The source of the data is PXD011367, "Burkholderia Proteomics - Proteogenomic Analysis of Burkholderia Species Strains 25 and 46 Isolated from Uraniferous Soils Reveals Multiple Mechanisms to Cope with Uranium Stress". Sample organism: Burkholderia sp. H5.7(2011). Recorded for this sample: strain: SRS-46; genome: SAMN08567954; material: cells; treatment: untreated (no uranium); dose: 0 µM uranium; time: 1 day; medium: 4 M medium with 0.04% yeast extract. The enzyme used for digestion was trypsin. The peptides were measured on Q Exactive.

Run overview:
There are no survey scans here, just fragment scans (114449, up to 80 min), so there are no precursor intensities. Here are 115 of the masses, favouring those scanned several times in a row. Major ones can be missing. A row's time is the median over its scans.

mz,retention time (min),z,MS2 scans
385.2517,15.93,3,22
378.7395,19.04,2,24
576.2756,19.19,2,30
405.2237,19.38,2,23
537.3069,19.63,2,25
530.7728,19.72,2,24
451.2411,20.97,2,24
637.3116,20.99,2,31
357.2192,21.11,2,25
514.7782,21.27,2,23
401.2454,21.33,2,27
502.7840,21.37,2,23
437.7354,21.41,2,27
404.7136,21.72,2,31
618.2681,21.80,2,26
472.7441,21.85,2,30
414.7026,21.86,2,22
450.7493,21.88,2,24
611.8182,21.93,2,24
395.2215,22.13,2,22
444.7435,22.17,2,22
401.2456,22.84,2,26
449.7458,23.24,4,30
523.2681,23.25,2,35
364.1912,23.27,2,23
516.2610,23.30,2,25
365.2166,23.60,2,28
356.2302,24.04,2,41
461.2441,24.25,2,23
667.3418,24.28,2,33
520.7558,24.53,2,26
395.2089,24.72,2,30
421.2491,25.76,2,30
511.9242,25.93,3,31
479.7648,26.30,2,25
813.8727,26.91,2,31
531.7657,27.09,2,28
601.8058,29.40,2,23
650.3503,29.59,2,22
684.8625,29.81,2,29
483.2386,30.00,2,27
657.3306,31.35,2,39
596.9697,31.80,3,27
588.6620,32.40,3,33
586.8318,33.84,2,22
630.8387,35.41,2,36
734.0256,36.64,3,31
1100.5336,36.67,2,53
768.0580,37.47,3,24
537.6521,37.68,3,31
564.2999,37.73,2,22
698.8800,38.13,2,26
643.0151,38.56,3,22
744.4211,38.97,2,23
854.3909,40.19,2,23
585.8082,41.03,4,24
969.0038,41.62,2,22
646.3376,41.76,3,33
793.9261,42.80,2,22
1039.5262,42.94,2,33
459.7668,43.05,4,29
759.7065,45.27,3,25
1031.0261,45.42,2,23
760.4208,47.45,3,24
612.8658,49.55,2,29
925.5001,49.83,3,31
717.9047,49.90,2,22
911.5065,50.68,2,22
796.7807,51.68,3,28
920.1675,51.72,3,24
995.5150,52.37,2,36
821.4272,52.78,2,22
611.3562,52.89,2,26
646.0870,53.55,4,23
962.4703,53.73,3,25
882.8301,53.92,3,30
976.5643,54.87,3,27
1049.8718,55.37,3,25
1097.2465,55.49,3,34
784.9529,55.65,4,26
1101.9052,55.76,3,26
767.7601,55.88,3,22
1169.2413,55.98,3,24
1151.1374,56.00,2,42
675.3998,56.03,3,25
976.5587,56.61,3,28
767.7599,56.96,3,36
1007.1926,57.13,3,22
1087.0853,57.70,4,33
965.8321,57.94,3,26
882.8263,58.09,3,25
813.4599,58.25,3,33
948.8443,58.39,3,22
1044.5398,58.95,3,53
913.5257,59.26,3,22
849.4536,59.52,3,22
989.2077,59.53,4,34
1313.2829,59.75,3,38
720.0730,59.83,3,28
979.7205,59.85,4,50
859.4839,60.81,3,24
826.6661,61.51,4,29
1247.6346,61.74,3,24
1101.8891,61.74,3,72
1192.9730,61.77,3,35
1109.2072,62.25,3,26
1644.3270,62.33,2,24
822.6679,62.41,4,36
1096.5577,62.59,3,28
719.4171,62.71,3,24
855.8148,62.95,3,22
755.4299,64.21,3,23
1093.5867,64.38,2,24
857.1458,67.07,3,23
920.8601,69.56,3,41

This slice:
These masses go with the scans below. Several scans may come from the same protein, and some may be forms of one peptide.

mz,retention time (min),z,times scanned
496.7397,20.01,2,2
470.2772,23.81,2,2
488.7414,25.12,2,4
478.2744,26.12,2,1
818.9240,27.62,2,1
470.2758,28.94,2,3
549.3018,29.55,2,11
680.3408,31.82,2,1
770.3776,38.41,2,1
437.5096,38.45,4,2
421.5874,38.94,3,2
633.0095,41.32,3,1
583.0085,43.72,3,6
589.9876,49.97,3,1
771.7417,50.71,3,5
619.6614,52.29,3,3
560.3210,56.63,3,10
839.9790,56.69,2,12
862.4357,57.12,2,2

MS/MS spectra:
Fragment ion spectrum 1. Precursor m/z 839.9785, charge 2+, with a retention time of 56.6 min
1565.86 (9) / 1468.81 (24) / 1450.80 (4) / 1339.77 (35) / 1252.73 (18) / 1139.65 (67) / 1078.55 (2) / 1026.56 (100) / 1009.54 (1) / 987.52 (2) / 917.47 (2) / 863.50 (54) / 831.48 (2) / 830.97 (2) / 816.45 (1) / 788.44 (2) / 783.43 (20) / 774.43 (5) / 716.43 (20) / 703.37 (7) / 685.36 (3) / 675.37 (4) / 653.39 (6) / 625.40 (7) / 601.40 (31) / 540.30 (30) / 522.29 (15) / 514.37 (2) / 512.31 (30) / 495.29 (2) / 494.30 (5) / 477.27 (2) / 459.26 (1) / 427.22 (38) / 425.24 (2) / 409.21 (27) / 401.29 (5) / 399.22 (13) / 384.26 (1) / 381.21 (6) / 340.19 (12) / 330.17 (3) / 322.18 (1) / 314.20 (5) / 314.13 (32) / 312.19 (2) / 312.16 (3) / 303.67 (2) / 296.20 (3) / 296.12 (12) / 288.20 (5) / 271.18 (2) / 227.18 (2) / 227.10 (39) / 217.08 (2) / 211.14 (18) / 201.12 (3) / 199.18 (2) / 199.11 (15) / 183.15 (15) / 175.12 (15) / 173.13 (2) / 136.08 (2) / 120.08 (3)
Peaks accounted for: y_1 at 175.12; y_2 at 288.20; y_3 at 401.29; y_4 at 514.37; y_5 at 601.40; y_6 at 716.43; y_7 at 863.50; y_8 at 1026.56; y_9 at 1139.65; y_10 at 1252.73; y_11 at 1339.77; y_12 at 1468.81; y_13 at 1565.86; y_13++ at 783.43; b_2 at 211.14; b_3 at 340.19; b_4 at 427.22; b_5 at 540.30; b_6 at 653.39; b_7 at 816.45; b_9 at 1078.55; y_2-NH3 at 271.18; y_3-NH3 at 384.26; y_8-NH3 at 1009.54; y_12-H2O at 1450.80; y_13-H2O++ at 774.43; b_3-H2O at 322.18; b_4-H2O at 409.21; b_5-H2O at 522.29; a_2 at 183.15; a_3 at 312.19; a_4 at 399.22; a_5 at 512.31; a_6 at 625.40; precursor-H2O++ at 830.97; int SL-CO at 173.13; int PE-CO at 199.11; int LL-CO at 199.18; int SL at 201.12; int ES at 217.08; int PE at 227.10; int LL at 227.18; int PES-H2O at 296.12; int ESL-H2O at 312.16; int PES at 314.13; int ESL at 330.17; int SLLY at 477.27; int PESLLY at 703.37; imm F at 120.08; imm Y at 136.08
ID: IPESLLYFDSLLLR (confidence 99%)
Protein: Asparaginase (DF015_00025, A0AB74DFL9, Burkholderia ubonensis)

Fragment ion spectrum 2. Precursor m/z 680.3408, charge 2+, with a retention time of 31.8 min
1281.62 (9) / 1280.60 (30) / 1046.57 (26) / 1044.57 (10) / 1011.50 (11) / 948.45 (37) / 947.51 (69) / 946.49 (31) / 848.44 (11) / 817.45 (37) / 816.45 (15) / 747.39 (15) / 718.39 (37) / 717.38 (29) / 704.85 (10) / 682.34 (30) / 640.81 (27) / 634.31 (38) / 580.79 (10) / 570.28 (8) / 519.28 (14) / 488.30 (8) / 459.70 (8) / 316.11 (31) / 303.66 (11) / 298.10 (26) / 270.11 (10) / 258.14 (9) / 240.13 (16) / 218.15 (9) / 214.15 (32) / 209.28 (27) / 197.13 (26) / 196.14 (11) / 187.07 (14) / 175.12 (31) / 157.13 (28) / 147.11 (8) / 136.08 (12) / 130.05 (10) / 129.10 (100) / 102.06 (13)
Peaks accounted for: y_1 at 175.12; y_6 at 717.38; y_7 at 816.45; y_9 at 1044.57; b_2 at 187.07; b_3 at 316.11; b_3-H2O at 298.10; a_1 at 102.06
ID: EGEIDVTEQAIR (confidence 90%)
Protein: a variant or close relative of Lon protease (lon, A0AB74DBG3, Burkholderia ubonensis)

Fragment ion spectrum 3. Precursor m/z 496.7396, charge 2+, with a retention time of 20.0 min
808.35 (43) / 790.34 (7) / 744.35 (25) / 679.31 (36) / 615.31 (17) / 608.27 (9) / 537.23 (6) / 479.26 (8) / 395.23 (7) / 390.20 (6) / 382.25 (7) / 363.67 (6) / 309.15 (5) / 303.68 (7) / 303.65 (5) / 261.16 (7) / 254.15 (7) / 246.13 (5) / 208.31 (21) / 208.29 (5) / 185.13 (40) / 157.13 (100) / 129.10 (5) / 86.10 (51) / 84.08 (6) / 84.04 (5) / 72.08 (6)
Peaks accounted for: y_3 at 261.16; y_4 at 390.20; y_5 at 537.23; y_6 at 608.27; y_7 at 679.31; y_8 at 808.35; b_2 at 185.13; y_1-H2O at 129.10; y_7-CH4SO at 615.31; y_8-CH4SO at 744.35; y_8-H2O at 790.34; a_2 at 157.13; imm E-H2O at 84.04; imm K-NH3 at 84.08; imm L/I at 86.10
ID: ALEAAM[Oxidation]EGGK (confidence 99%)
Protein: Lon protease (lon, A0AB74DBG3, Burkholderia ubonensis)

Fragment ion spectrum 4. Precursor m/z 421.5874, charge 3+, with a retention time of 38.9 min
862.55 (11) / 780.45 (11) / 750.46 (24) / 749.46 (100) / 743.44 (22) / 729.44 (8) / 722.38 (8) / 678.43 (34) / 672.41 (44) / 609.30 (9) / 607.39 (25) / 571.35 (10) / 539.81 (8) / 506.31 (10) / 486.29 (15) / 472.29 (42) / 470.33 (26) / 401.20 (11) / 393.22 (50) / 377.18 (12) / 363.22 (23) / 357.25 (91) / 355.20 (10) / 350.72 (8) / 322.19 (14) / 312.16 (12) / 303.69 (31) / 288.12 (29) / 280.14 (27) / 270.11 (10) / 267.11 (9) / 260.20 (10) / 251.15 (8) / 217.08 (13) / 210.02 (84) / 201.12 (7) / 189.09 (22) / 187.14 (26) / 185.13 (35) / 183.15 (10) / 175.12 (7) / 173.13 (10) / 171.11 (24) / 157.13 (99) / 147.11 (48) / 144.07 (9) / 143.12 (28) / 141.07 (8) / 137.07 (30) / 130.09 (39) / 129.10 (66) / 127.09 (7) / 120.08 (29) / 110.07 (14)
Peaks accounted for: y_1 at 147.11; y_2 at 260.20; y_3 at 357.25; y_4 at 470.33; y_5 at 607.39; y_6 at 678.43; y_7 at 749.46; y_8 at 862.55; y_10++ at 539.81; b_2 at 185.13; b_4 at 401.20; y_1-H2O at 129.10; y_1-NH3 at 130.09; a_2 at 157.13; int DT-CO at 189.09; int DT at 217.08; int HL at 251.15; int ADT-H2O at 270.11; int AAH at 280.14; int ADT at 288.12; int AHL at 322.19; int IAAH at 393.22; imm H at 110.07
ID: LADTIAAHLPLK (confidence 99%)
Protein: Lon protease (lon, A0AB74DBG3, Burkholderia ubonensis)

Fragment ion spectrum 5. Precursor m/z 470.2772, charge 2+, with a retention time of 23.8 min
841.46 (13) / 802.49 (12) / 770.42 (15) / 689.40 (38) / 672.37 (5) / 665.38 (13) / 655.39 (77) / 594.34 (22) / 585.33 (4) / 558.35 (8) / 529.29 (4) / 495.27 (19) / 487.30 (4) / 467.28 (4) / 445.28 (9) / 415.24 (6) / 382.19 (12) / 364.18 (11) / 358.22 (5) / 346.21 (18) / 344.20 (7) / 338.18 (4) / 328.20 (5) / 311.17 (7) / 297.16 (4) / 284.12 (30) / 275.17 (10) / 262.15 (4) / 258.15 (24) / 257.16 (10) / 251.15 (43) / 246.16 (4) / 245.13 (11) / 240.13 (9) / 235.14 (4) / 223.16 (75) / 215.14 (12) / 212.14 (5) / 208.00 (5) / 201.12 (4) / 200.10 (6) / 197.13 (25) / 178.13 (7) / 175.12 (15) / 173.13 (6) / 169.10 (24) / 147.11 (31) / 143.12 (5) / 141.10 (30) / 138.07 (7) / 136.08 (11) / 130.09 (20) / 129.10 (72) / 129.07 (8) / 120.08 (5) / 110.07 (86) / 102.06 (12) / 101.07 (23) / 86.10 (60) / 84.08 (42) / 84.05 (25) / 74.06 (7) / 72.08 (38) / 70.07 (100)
Peaks accounted for: y_1 at 147.11; y_2 at 275.17; y_3 at 346.21; y_4 at 445.28; y_6 at 689.40; y_7 at 802.49; b_2 at 251.15; b_3 at 382.19; b_4 at 495.27; b_5 at 594.34; b_6 at 665.38; y_1-H2O at 129.10; y_1-NH3 at 130.09; y_2-H2O at 257.16; y_2-NH3 at 258.15; y_3-H2O at 328.20; y_6-NH3 at 672.37; b_3-H2O at 364.18; a_2 at 223.16; a_4 at 467.28; int AQ at 200.10; int IM at 245.13; int MLV at 344.20; int IML at 358.22; int MLVA at 415.24; imm V at 72.08; imm Q-NH3 at 84.05; imm K-NH3 at 84.08; imm L/I at 86.10; imm Q at 101.07; imm H at 110.07
ID: HIMLVAQK (confidence 99%)
Protein: Lon protease (lon, A0AB74DBG3, Burkholderia ubonensis)

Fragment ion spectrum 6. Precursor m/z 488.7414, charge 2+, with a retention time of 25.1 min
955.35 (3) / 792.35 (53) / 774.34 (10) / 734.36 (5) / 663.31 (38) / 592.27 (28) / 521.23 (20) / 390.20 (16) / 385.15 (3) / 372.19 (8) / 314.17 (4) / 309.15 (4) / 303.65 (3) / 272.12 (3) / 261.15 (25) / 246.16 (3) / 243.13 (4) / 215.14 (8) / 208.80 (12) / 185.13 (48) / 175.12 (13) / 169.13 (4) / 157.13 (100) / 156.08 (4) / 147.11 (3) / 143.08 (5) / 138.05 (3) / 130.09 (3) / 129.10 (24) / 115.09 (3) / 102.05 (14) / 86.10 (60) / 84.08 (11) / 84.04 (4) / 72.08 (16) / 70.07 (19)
Against scan 3, the neutral mass is about 16.00 Da lighter. The peaks in common include scan 3's b_2, y_3 and y_4. Moved by the same mass: scan 3's y_5 to 521.23, y_6 to 592.27, y_7 to 663.31, y_8 to 792.35.
Peaks accounted for: y_1 at 147.11; y_3 at 261.15; y_4 at 390.20; y_5 at 521.23; y_6 at 592.27; y_7 at 663.31; y_8 at 792.35; b_2 at 185.13; b_3 at 314.17; y_1-H2O at 129.10; y_1-NH3 at 130.09; y_4-H2O at 372.19; y_8-H2O at 774.34; a_2 at 157.13; int AA-CO at 115.09; int AA at 143.08; int LE-CO at 215.14; int LE at 243.13; int EAA at 272.12; imm E-H2O at 84.04; imm K-NH3 at 84.08; imm L/I at 86.10; imm E at 102.05
ID: ALEAAMEGGK (confidence 99%)
Protein: Lon protease (lon, A0AB74DBG3, Burkholderia ubonensis)

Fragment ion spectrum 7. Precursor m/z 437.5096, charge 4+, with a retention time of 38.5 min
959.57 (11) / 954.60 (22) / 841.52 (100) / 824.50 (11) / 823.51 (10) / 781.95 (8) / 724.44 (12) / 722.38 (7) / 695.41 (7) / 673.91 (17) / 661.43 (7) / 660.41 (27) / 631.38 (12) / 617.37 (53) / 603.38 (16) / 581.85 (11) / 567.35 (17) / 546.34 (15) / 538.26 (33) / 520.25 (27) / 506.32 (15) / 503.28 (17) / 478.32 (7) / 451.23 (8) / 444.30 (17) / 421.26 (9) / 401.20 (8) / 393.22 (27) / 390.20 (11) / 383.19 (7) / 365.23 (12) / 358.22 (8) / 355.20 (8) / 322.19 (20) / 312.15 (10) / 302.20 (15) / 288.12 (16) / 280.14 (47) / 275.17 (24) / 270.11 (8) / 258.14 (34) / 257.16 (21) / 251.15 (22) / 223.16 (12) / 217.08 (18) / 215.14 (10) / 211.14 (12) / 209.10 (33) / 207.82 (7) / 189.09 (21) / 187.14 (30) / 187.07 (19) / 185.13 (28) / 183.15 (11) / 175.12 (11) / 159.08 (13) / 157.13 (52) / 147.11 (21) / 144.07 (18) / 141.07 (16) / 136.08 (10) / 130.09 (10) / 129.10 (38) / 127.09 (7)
Relative to scan 4, this peptide measures about 484.27 Da heavier. The peaks in common include scan 4's b_2, b_4 and y_1. Moved by the same mass, divided by the ion's charge: that scan's y_3 to 841.52 (y_7 here), y_4 to 954.60 (y_8 here), y_10++ to 781.95 (y_14++ here).
Peaks accounted for: y_1 at 147.11; y_2 at 275.17; y_3 at 390.20; y_4 at 503.28; y_5 at 631.38; y_7 at 841.52; y_7++ at 421.26; y_8 at 954.60; y_9++ at 546.34; y_10++ at 581.85; y_11++ at 617.37; y_12++ at 673.91; y_13++ at 724.44; y_14++ at 781.95; b_2 at 185.13; b_4 at 401.20; y_1-H2O at 129.10; y_1-NH3 at 130.09; y_2-H2O at 257.16; y_2-NH3 at 258.14; y_7-H2O at 823.51; y_7-NH3 at 824.50; b_4-H2O at 383.19; a_2 at 157.13; int AD-CO at 159.08; int LP-CO at 183.15; int AD at 187.07; int TI-CO at 187.14; int DT-CO at 189.09; int AH at 209.10; int LP at 211.14; int TI at 215.14; int DT at 217.08; int HL-CO at 223.16; int HL at 251.15; int ADT-H2O at 270.11; int AAH at 280.14; int ADT at 288.12; int AHL at 322.19; int PLKLD at 567.35; int PLKLDQ at 695.41
ID: LADTIAAHLPLKLDQK (confidence 99%)
Protein: Lon protease (lon, A0AB74DBG3, Burkholderia ubonensis)

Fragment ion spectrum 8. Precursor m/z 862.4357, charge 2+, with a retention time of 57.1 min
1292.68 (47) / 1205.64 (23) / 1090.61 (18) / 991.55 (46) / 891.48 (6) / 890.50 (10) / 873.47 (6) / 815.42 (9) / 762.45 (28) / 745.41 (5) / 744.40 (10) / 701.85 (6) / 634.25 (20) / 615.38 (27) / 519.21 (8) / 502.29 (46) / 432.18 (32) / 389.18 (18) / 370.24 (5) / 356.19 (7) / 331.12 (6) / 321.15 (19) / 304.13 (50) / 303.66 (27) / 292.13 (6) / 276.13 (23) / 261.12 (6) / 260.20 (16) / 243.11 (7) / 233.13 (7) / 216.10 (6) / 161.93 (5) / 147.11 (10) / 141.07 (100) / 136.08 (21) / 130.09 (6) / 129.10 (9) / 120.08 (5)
Peaks accounted for: y_1 at 147.11; y_2 at 260.20; y_4 at 502.29; y_5 at 615.38; y_6 at 762.45; y_7 at 890.50; y_8 at 991.55; y_9 at 1090.61; y_10 at 1205.64; y_11 at 1292.68; b_1 at 141.07; b_2 at 304.13; b_3 at 432.18; b_4 at 519.21; b_5 at 634.25; y_1-H2O at 129.10; y_1-NH3 at 130.09; y_3-H2O at 370.24; y_6-NH3 at 745.41; y_7-NH3 at 873.47; y_12-H2O++ at 701.85; a_2 at 276.13; int QS at 216.10; int NQ at 243.11; int YQ at 292.13; int QSD at 331.12; int LNQ at 356.19; imm F at 120.08; imm Y at 136.08
ID: [Carbamyl]-PYQSDVTQFLNQLK (confidence 85%)
Protein: DUF3460 domain-containing protein (C5615_31520, A0A2S8IAP6, Burkholderia cepacia)

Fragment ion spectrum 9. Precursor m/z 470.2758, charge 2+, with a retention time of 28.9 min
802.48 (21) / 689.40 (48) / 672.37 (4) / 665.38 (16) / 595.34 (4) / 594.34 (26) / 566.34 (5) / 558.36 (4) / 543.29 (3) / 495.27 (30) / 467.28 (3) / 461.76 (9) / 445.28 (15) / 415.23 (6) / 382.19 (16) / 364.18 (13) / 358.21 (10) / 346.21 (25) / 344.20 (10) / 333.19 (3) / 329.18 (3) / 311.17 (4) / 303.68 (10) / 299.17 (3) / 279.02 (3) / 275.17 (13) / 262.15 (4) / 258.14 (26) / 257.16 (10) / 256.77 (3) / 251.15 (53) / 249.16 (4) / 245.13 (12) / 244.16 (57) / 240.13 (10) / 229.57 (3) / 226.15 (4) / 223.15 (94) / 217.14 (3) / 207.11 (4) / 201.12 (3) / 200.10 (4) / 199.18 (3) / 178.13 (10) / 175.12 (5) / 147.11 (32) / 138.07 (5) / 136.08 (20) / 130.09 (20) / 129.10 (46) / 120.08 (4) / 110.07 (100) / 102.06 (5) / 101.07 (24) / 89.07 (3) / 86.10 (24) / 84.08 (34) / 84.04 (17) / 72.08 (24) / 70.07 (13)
The same precursor as scan 5, but 5 min later. Shared peaks include that scan's b_5, b_6, y_1, y_2, y_3, y_4, y_6 and y_7.
Peaks accounted for: y_1 at 147.11; y_2 at 275.17; y_3 at 346.21; y_4 at 445.28; y_5 at 558.36; y_6 at 689.40; y_7 at 802.48; b_2 at 251.15; b_3 at 382.19; b_4 at 495.27; b_5 at 594.34; b_6 at 665.38; y_1-H2O at 129.10; y_1-NH3 at 130.09; y_2-H2O at 257.16; y_2-NH3 at 258.14; y_3-NH3 at 329.18; y_6-NH3 at 672.37; b_3-H2O at 364.18; a_2 at 223.15; a_5 at 566.34; precursor-NH3++ at 461.76; int AQ at 200.10; int IM-CO at 217.14; int IM at 245.13; int VAQ at 299.17; int MLV at 344.20; int IML at 358.21; int MLVA at 415.23; imm V at 72.08; imm Q-NH3 at 84.04; imm K-NH3 at 84.08; imm L/I at 86.10; imm Q at 101.07; imm H at 110.07
ID: HIMLVAQK (confidence 99%)
Protein: Lon protease (lon, A0AB74DBG3, Burkholderia ubonensis)

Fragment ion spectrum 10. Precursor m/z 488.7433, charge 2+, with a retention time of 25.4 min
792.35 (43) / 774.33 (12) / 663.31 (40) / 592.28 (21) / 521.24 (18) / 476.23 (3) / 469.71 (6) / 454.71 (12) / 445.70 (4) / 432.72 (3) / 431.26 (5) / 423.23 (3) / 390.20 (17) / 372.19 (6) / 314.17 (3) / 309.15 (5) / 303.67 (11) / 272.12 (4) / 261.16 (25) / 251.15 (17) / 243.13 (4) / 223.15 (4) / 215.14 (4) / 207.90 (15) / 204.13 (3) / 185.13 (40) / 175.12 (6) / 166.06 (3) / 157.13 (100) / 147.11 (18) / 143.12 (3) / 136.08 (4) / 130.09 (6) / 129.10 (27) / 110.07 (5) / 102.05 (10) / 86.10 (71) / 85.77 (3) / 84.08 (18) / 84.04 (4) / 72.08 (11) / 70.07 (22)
Same precursor as scan 6 and at about the same time. The peaks in common include that scan's b_3, y_1, y_3, y_4, y_5, y_6, y_7 and y_8.
Peaks accounted for: y_1 at 147.11; y_2 at 204.13; y_3 at 261.16; y_4 at 390.20; y_5 at 521.24; y_6 at 592.28; y_7 at 663.31; y_8 at 792.35; b_2 at 185.13; b_3 at 314.17; y_1-H2O at 129.10; y_1-NH3 at 130.09; y_4-H2O at 372.19; a_2 at 157.13; int LE-CO at 215.14; int LE at 243.13; int EAA at 272.12; imm E-H2O at 84.04; imm K-NH3 at 84.08; imm L/I at 86.10; imm E at 102.05
ID: ALEAAMEGGK (confidence 99%)
Protein: Lon protease (lon, A0AB74DBG3, Burkholderia ubonensis)

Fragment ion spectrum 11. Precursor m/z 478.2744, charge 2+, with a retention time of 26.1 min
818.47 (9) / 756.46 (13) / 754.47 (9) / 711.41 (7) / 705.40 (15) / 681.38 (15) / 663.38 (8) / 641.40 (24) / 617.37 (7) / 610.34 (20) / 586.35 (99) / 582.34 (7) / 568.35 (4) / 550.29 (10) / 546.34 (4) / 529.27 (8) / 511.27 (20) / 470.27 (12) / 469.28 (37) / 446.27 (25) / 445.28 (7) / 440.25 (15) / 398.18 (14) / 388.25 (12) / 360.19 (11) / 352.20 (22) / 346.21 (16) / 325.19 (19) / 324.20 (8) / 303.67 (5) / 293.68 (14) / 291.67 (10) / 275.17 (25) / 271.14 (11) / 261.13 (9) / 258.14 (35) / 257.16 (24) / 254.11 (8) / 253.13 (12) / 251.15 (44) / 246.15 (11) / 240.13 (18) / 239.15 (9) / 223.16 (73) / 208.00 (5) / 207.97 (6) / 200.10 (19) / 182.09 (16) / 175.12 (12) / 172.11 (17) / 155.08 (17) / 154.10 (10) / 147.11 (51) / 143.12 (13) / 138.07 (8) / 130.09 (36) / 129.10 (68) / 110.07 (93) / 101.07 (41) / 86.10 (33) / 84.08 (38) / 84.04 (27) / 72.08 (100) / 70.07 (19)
Relative to scan 5, the neutral mass is about 15.99 Da heavier. Recurring here: that scan's b_2, y_1, y_2, y_3 and y_4. Moved by the same mass: scan 5's b_3 to 398.18, b_4 to 511.27, b_5 to 610.34, b_6 to 681.38, y_6 to 705.40.
Peaks accounted for: y_1 at 147.11; y_2 at 275.17; y_3 at 346.21; y_4 at 445.28; y_6 at 705.40; y_7 at 818.47; b_2 at 251.15; b_3 at 398.18; b_4 at 511.27; b_5 at 610.34; b_6 at 681.38; y_1-H2O at 129.10; y_1-NH3 at 130.09; y_2-H2O at 257.16; y_2-NH3 at 258.14; y_6-CH4SO at 641.40; b_5-CH4SO at 546.34; b_6-CH4SO at 617.37; a_2 at 223.16; a_5 at 582.34; precursor-CH4SO++ at 446.27; int IM[Oxidation] at 261.13; int M[Oxidation]LV at 360.19; imm V at 72.08; imm Q-NH3 at 84.04; imm K-NH3 at 84.08; imm L/I at 86.10; imm Q at 101.07; imm H at 110.07
ID: HIM[Oxidation]LVAQK (confidence 99%)
Protein: Lon protease (lon, A0AB74DBG3, Burkholderia ubonensis)
Likely also present: QAAVPTLQK/2 at m/z 478.28, with b_2 at 200.10; b_3 at 271.14; y_3 at 388.25; y_5 at 586.35; y_7 at 756.46

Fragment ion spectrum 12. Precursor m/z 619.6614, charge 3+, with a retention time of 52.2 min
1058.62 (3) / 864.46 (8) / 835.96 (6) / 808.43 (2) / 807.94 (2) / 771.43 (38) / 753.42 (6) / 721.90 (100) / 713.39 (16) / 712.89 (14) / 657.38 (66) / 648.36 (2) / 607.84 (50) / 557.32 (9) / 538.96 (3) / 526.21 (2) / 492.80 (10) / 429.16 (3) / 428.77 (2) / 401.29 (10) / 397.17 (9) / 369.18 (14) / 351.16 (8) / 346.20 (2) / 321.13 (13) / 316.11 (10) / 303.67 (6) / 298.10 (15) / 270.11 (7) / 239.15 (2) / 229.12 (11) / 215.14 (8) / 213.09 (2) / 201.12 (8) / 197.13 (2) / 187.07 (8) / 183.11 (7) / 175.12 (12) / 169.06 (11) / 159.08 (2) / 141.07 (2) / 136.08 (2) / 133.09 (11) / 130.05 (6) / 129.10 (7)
Against scan 2, this peptide measures about 497.30 Da heavier. Shared peaks include that scan's b_2, b_3 and y_1.
Peaks accounted for: y_1 at 175.12; y_3 at 401.29; y_7++ at 428.77; y_8++ at 492.80; y_9++ at 557.32; y_10++ at 607.84; y_11++ at 657.38; y_13++ at 771.43; y_14++ at 835.96; y_15++ at 864.46; b_2 at 187.07; b_3 at 316.11; b_2-H2O at 169.06; b_3-H2O at 298.10; b_5-H2O at 526.21; a_2 at 159.08; int VT-H2O at 183.11; int VT at 201.12; int ID at 229.12
ID: EGEIDVTEQAIRDIIR (confidence 99%)
Protein: a variant or close relative of Lon protease (lon, A0AB74DBG3, Burkholderia ubonensis)

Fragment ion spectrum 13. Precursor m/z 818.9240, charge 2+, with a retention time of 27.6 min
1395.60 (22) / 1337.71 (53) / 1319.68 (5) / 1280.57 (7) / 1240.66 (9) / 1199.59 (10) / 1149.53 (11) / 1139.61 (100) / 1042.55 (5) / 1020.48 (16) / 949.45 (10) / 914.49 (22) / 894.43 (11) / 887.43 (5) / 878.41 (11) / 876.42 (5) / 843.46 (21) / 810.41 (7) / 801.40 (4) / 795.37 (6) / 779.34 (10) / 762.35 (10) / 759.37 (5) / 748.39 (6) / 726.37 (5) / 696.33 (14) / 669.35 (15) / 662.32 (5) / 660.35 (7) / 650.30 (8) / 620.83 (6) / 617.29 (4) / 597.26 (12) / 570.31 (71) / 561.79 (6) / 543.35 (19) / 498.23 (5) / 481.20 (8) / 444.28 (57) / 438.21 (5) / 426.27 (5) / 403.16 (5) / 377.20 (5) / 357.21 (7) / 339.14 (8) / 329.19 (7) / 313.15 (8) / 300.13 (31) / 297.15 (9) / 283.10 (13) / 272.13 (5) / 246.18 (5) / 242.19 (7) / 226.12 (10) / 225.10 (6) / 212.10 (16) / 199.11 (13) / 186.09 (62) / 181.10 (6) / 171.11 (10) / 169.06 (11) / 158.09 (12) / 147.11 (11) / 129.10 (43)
Peaks accounted for: y_1 at 147.11; y_2 at 246.18; y_4 at 444.28; y_5 at 543.35; y_8 at 843.46; y_9 at 914.49; y_10 at 1042.55; y_11 at 1139.61; y_11++ at 570.31; y_12 at 1240.66; y_12++ at 620.83; y_13 at 1337.71; y_13++ at 669.35; y_14++ at 726.37; b_2 at 186.09; b_3 at 300.13; b_5 at 498.23; y_1-H2O at 129.10; y_4-H2O at 426.27; y_11-NH3++ at 561.79; y_13-H2O++ at 660.35; b_2-NH3 at 169.06; b_3-NH3 at 283.10; b_5-NH3 at 481.20; a_2 at 158.09; a_3 at 272.13; precursor-NH3++ at 810.41; int PT-CO at 171.11; int PT-H2O at 181.10; int PT at 199.11; int NP at 212.10; int PQ at 226.12; int PQA at 297.15; int NPT at 313.15; int PQAGQD at 597.26
ID: NANPTPQAGQDVPTVK (confidence 99%)
Protein: methylmalonate-semialdehyde dehydrogenase (CoA acylating) (BW685_19775, A0A1R1J9Y8, Burkholderia ubonensis)
Likely also present: LKDMEAAVESGETEK/2 at m/z 818.89, with b_2 at 242.19; b_3 at 357.21; y_3 at 377.20; b_5 at 617.29; y_6 at 650.30; b_7 at 759.37; y_7 at 779.34; y_8 at 878.41; y_9 at 949.45; y_10 at 1020.48; y_11 at 1149.53; y_12 at 1280.57; y_13 at 1395.60

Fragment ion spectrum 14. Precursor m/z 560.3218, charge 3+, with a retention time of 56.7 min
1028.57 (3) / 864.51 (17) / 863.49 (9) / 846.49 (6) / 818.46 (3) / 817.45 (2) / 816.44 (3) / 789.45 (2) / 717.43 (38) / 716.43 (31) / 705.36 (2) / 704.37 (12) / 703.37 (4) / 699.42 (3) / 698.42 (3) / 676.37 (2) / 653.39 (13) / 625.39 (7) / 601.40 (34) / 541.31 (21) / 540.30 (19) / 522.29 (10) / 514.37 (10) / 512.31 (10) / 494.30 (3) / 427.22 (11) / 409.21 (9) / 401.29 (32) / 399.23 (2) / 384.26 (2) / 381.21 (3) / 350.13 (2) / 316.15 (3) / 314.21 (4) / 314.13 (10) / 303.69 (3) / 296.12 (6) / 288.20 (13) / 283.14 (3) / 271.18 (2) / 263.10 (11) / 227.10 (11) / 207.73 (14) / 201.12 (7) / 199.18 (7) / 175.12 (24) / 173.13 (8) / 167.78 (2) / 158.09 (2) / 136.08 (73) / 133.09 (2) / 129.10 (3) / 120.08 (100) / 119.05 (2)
Same neutral mass as scan 1, at another charge and at about the same time. The peaks in common include scan 1's b_6, y_1, y_2, y_3, y_4, y_5, y_6 and y_7.
Peaks accounted for: y_1 at 175.12; y_2 at 288.20; y_3 at 401.29; y_4 at 514.37; y_5 at 601.40; y_6 at 716.43; y_7 at 863.49; b_4 at 427.22; b_5 at 540.30; b_6 at 653.39; y_1-NH3 at 158.09; y_2-NH3 at 271.18; y_3-NH3 at 384.26; y_6-H2O at 698.42; b_4-H2O at 409.21; b_5-H2O at 522.29; a_4 at 399.23; a_5 at 512.31; a_6 at 625.39; int SL-CO at 173.13; int SL at 201.12; int PE at 227.10; int FD at 263.10; int PES-H2O at 296.12; int PES at 314.13; int SLL at 314.21; int DSL at 316.15; int FDS at 350.13; int PESLLY at 703.37; imm F at 120.08; imm Y at 136.08
ID: IPESLLYFDSLLLR (confidence 99%)
Protein: Asparaginase (DF015_00025, A0AB74DFL9, Burkholderia ubonensis)

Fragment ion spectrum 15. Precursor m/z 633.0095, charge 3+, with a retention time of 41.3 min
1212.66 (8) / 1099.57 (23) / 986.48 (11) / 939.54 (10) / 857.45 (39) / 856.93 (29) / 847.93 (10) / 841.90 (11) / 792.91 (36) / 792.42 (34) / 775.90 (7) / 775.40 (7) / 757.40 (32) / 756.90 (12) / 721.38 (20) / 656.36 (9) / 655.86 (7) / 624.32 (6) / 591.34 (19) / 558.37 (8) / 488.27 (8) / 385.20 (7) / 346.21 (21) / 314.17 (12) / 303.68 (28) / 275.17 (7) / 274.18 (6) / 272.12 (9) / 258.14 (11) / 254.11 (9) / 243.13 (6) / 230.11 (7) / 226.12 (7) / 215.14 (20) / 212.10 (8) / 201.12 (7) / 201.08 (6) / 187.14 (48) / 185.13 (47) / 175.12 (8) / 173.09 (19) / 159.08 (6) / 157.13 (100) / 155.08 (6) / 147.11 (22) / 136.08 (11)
Relative to scan 10, the neutral mass is about 920.53 Da heavier. Shared peaks include scan 10's b_2, b_3 and y_1.
Peaks accounted for: y_1 at 147.11; y_2 at 275.17; y_3 at 346.21; y_5 at 558.37; y_8 at 939.54; y_11++ at 591.34; y_12++ at 655.86; y_13++ at 721.38; y_14++ at 756.90; y_15++ at 792.42; y_16++ at 856.93; b_2 at 185.13; b_3 at 314.17; b_4 at 385.20; y_2-NH3 at 258.14; y_16-H2O++ at 847.93; a_2 at 157.13; int EA-CO at 173.09; int EA at 201.08; int LE-CO at 215.14; int LE at 243.13; int EAA-H2O at 254.11; int EAA at 272.12; y_12++ iso1 at 656.36; y_15++ iso1 at 792.91
ID: ALEAAMEGGKHIMLVAQK (confidence 99%)
Protein: Lon protease (lon, A0AB74DBG3, Burkholderia ubonensis)

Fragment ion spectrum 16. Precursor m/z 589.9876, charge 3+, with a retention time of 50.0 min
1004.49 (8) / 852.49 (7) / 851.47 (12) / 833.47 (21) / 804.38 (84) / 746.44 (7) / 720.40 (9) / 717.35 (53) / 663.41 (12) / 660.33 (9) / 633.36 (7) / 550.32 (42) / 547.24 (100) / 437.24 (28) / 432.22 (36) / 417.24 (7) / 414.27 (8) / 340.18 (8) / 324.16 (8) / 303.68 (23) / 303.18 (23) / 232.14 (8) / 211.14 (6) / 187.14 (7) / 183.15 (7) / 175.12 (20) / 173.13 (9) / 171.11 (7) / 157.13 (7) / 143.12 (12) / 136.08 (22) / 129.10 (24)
Peaks accounted for: y_1 at 175.12; y_2 at 232.14; y_3 at 303.18; y_4 at 432.22; y_5 at 547.24; y_6 at 660.33; y_7 at 717.35; y_8 at 804.38; y_10 at 1004.49; b_2 at 211.14; b_4 at 437.24; b_5 at 550.32; b_6 at 663.41; b_8 at 851.47; b_7-H2O at 746.44; b_8-H2O at 833.47; a_2 at 183.15; int GI-CO at 143.12; int GI at 171.11; int PPE at 324.16; int PEI at 340.18
ID: IPPEILTSLSGIDEAGR (confidence 99%)
Protein: Lon protease (lon, A0AB74DBG3, Burkholderia ubonensis)

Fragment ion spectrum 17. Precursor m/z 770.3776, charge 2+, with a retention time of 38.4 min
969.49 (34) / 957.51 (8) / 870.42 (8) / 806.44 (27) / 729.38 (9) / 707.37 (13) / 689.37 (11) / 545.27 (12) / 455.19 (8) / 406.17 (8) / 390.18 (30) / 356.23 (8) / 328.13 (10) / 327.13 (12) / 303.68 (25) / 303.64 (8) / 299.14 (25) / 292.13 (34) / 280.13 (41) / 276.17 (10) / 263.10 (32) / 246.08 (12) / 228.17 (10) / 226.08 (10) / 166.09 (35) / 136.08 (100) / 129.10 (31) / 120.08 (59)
Peaks accounted for: y_1 at 166.09; y_2 at 280.13; b_2 at 228.17; b_3 at 356.23; b_6 at 707.37; b_7 at 806.44; b_8 at 969.49; y_2-NH3 at 263.10; y_3-H2O at 390.18; b_6-H2O at 689.37; int YQ at 292.13; int YY-CO at 299.14; int YY at 327.13; int YQN at 406.17; int YYQ at 455.19; imm F at 120.08; imm Y at 136.08
ID: VKQTSYVYYQNF (confidence 99%)
Protein: DUF3460 domain-containing protein (C5615_31520, A0A2S8IAP6, Burkholderia cepacia)

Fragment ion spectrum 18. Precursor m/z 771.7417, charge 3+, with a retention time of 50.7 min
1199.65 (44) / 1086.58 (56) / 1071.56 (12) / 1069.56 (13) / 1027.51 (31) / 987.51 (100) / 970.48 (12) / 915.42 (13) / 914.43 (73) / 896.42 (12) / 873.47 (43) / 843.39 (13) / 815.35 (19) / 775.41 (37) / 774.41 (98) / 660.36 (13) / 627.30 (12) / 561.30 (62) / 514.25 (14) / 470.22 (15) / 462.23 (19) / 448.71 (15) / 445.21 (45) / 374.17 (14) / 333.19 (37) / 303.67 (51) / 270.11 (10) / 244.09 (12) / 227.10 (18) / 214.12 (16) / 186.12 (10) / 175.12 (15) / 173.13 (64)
Peaks accounted for: no ion series assigned
ID: no peptide assigned

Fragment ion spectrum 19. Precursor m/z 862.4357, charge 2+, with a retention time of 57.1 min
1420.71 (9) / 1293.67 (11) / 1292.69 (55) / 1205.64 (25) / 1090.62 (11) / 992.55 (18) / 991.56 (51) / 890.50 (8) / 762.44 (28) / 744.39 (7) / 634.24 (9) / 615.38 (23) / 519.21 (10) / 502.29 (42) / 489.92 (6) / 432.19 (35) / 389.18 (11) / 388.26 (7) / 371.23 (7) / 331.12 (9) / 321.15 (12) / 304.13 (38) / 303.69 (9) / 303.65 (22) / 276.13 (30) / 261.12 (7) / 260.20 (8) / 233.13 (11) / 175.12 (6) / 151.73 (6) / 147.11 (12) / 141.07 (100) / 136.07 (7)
Same precursor as scan 8 and at about the same time. Recurring here: scan 8's y_4, y_5, y_6, y_7, y_8, y_9, y_10 and y_11.
Peaks accounted for: y_1 at 147.11; y_2 at 260.20; y_3 at 388.26; y_4 at 502.29; y_5 at 615.38; y_6 at 762.44; y_7 at 890.50; y_8 at 991.56; y_9 at 1090.62; y_10 at 1205.64; y_11 at 1292.69; y_12 at 1420.71; b_1 at 141.07; b_2 at 304.13; b_3 at 432.19; b_4 at 519.21; b_5 at 634.24; y_3-NH3 at 371.23; a_2 at 276.13; int QSD at 331.12; imm Y at 136.07
ID: [Carbamyl]-PYQSDVTQFLNQLK (confidence 85%)
Protein: DUF3460 domain-containing protein (C5615_31520, A0A2S8IAP6, Burkholderia cepacia)

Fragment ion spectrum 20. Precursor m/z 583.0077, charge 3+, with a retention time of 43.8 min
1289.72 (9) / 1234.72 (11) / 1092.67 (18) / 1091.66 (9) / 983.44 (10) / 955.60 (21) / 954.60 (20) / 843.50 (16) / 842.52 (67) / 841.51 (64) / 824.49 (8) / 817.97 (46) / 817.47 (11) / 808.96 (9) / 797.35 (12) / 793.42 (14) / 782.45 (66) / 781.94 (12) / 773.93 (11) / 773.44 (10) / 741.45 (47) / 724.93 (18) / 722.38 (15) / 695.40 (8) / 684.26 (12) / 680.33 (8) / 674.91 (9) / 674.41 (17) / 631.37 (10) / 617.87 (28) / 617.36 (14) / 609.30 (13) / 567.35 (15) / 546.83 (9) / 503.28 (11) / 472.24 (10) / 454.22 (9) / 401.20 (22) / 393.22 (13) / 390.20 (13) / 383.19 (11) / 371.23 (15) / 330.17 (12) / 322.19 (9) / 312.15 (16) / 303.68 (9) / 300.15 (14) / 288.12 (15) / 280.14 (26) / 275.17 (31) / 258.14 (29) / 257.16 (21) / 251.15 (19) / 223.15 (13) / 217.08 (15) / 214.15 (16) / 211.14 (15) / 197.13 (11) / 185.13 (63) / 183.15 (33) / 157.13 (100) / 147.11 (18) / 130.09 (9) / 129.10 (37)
Same neutral mass as scan 7, at another charge, but 5 min later. Shared peaks include scan 7's y_1, y_2, y_3, y_4, y_5, y_7, y_8 and y_14++.
Peaks accounted for: y_1 at 147.11; y_2 at 275.17; y_3 at 390.20; y_4 at 503.28; y_5 at 631.37; y_7 at 841.51; y_8 at 954.60; y_9 at 1091.66; y_14++ at 781.94; y_15++ at 817.47; b_2 at 185.13; b_3 at 300.15; b_4 at 401.20; b_8 at 793.42; y_1-H2O at 129.10; y_1-NH3 at 130.09; y_2-H2O at 257.16; y_2-NH3 at 258.14; y_7-NH3 at 824.49; y_14-NH3++ at 773.44; y_15-NH3++ at 808.96; b_4-H2O at 383.19; a_2 at 157.13; int AAH at 280.14; int ADT at 288.12; int DTI-H2O at 312.15; int AHL at 322.19; int DTI at 330.17; int IAAH at 393.22; int PLKLD at 567.35; y_7 iso1 at 842.52; y_8 iso1 at 955.60
ID: LADTIAAHLPLKLDQK (confidence 99%)
Protein: Lon protease (lon, A0AB74DBG3, Burkholderia ubonensis)

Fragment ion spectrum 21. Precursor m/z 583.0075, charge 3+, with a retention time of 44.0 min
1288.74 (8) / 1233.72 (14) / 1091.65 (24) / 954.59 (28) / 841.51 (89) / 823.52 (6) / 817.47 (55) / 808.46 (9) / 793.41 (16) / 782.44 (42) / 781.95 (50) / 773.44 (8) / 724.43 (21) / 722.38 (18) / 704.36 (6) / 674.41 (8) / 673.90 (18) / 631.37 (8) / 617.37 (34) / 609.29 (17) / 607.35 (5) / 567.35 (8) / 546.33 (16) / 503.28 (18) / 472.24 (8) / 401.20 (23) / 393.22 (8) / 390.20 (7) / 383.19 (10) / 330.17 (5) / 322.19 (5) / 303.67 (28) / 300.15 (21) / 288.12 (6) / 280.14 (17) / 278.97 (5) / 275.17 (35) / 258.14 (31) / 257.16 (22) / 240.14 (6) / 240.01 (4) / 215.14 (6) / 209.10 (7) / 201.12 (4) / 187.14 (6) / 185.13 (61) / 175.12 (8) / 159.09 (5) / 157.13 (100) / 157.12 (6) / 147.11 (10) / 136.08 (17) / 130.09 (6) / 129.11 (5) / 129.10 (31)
Same precursor as scan 20 and at about the same time. Shared peaks include scan 20's y_3, y_4, y_5, y_7, y_8, y_9, y_14++ and y_15++.
Peaks accounted for: y_1 at 147.11; y_2 at 275.17; y_3 at 390.20; y_4 at 503.28; y_5 at 631.37; y_7 at 841.51; y_8 at 954.59; y_9 at 1091.65; y_9++ at 546.33; y_11 at 1233.72; y_11++ at 617.37; y_12++ at 673.90; y_13++ at 724.43; y_14++ at 781.95; y_15++ at 817.47; b_2 at 185.13; b_3 at 300.15; b_4 at 401.20; b_8 at 793.41; y_1-H2O at 129.10; y_1-NH3 at 130.09; y_2-H2O at 257.16; y_2-NH3 at 258.14; y_7-H2O at 823.52; y_14-NH3++ at 773.44; y_15-H2O++ at 808.46; b_4-H2O at 383.19; a_2 at 157.13; int TI-CO at 187.14; int AH at 209.10; int TI at 215.14; int AAH at 280.14; int AHL at 322.19; int DTI at 330.17; int IAAH at 393.22
ID: LADTIAAHLPLKLDQK (confidence 99%)
Protein: Lon protease (lon, A0AB74DBG3, Burkholderia ubonensis)

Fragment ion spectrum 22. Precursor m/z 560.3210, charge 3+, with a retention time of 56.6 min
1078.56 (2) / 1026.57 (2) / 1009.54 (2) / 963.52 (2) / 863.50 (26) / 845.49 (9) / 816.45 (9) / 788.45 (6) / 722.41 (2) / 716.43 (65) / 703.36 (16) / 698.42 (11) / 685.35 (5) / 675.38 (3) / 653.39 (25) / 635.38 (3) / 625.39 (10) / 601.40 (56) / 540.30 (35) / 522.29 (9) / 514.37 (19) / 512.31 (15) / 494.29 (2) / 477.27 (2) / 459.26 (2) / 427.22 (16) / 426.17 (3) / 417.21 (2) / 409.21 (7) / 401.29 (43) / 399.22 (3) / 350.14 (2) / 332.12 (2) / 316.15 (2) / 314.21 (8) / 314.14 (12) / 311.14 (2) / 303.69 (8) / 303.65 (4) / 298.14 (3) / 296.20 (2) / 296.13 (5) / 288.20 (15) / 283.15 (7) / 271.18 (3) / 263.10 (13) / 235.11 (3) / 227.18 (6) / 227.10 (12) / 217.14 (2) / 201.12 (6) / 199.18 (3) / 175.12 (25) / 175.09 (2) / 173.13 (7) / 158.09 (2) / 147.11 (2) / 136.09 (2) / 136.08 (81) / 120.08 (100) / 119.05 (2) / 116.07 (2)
Same neutral mass as scan 1, at another charge and at about the same time. The peaks in common include that scan's b_9, y_1, y_2, y_3, y_4, y_5, y_6 and y_7.
Peaks accounted for: y_1 at 175.12; y_2 at 288.20; y_3 at 401.29; y_4 at 514.37; y_5 at 601.40; y_6 at 716.43; y_7 at 863.50; b_4 at 427.22; b_5 at 540.30; b_6 at 653.39; b_7 at 816.45; b_8 at 963.52; b_9 at 1078.56; y_1-NH3 at 158.09; y_2-NH3 at 271.18; y_6-H2O at 698.42; y_7-H2O at 845.49; y_8-NH3 at 1009.54; b_4-H2O at 409.21; b_5-H2O at 522.29; b_6-H2O at 635.38; a_4 at 399.22; a_5 at 512.31; a_6 at 625.39; a_7 at 788.45; int SL-CO at 173.13; int LL-CO at 199.18; int SL at 201.12; int PE at 227.10; int LL at 227.18; int FD-CO at 235.11; int FD at 263.10; int YF-CO at 283.15; int PES-H2O at 296.13; int SLL-H2O at 296.20; int DSL-H2O at 298.14; int YF at 311.14; int PES at 314.14; int SLL at 314.21; int DSL at 316.15; int YFD at 426.17; int SLLY at 477.27; int PESLLY at 703.36; imm F at 120.08; imm Y at 136.08
ID: IPESLLYFDSLLLR (confidence 99%)
Protein: Asparaginase (DF015_00025, A0AB74DFL9, Burkholderia ubonensis)

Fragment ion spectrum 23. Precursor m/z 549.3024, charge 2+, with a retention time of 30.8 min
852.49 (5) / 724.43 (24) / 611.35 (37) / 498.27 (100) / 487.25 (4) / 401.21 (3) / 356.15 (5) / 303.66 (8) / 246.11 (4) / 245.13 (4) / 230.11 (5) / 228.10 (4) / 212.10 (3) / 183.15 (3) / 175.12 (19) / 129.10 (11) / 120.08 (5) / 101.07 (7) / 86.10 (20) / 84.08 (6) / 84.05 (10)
Peaks accounted for: y_1 at 175.12; y_3 at 401.21; y_4 at 498.27; y_5 at 611.35; y_6 at 724.43; y_7 at 852.49; b_3 at 246.11; b_5 at 487.25; b_3-H2O at 228.10; b_4-H2O at 356.15; int TQ-H2O at 212.10; int TQ at 230.11; imm E-H2O at 84.05; imm L/I at 86.10; imm Q at 101.07
ID: SGTQLLPPER (confidence 99%)
Protein: Lon protease (lon, A0AB74DBG3, Burkholderia ubonensis)

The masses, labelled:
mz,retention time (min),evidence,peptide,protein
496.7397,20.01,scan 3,ALEAAM[Oxidation]EGGK,lon
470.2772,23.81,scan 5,HIMLVAQK,lon
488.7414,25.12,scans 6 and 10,ALEAAMEGGK,lon
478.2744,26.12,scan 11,HIM[Oxidation]LVAQK,lon
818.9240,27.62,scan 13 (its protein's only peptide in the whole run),NANPTPQAGQDVPTVK,methylmalonate-semialdehyde dehydrogenase (CoA acylating) (A0A1R1J9Y8) (rests on one peptide)
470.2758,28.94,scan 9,HIMLVAQK,lon
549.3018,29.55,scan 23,SGTQLLPPER,lon
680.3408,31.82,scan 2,EGEIDVTEQAIR,a variant or close relative of lon
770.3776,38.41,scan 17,VKQTSYVYYQNF,DUF3460 domain-containing protein (A0A2S8IAP6)
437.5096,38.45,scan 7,LADTIAAHLPLKLDQK,lon
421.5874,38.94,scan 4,LADTIAAHLPLK,lon
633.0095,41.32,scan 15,ALEAAMEGGKHIMLVAQK,lon
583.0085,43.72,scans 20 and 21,LADTIAAHLPLKLDQK,lon
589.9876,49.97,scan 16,IPPEILTSLSGIDEAGR,lon
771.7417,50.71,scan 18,unknown,-
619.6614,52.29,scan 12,EGEIDVTEQAIRDIIR,a variant or close relative of lon
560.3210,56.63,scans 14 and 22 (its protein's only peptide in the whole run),IPESLLYFDSLLLR,Asparaginase (A0AB74DFL9) (rests on one peptide)
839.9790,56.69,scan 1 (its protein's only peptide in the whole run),IPESLLYFDSLLLR,Asparaginase (A0AB74DFL9) (rests on one peptide)
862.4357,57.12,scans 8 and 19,[Carbamyl]-PYQSDVTQFLNQLK,DUF3460 domain-containing protein (A0A2S8IAP6)

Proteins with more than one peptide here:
- Scans 2, 3, 4, 5, 6, 7, 9, 10, 11, 12, 15, 16, 20, 21 and 23: 9 peptides of Lon protease (lon, A0AB74DBG3, Burkholderia ubonensis) or of its close relatives.
- Scans 8, 17 and 19: 2 peptides of DUF3460 domain-containing protein (C5615_31520, A0A2S8IAP6, Burkholderia cepacia). These scans cover residues 2-15 and 51-62 of its 62 residues.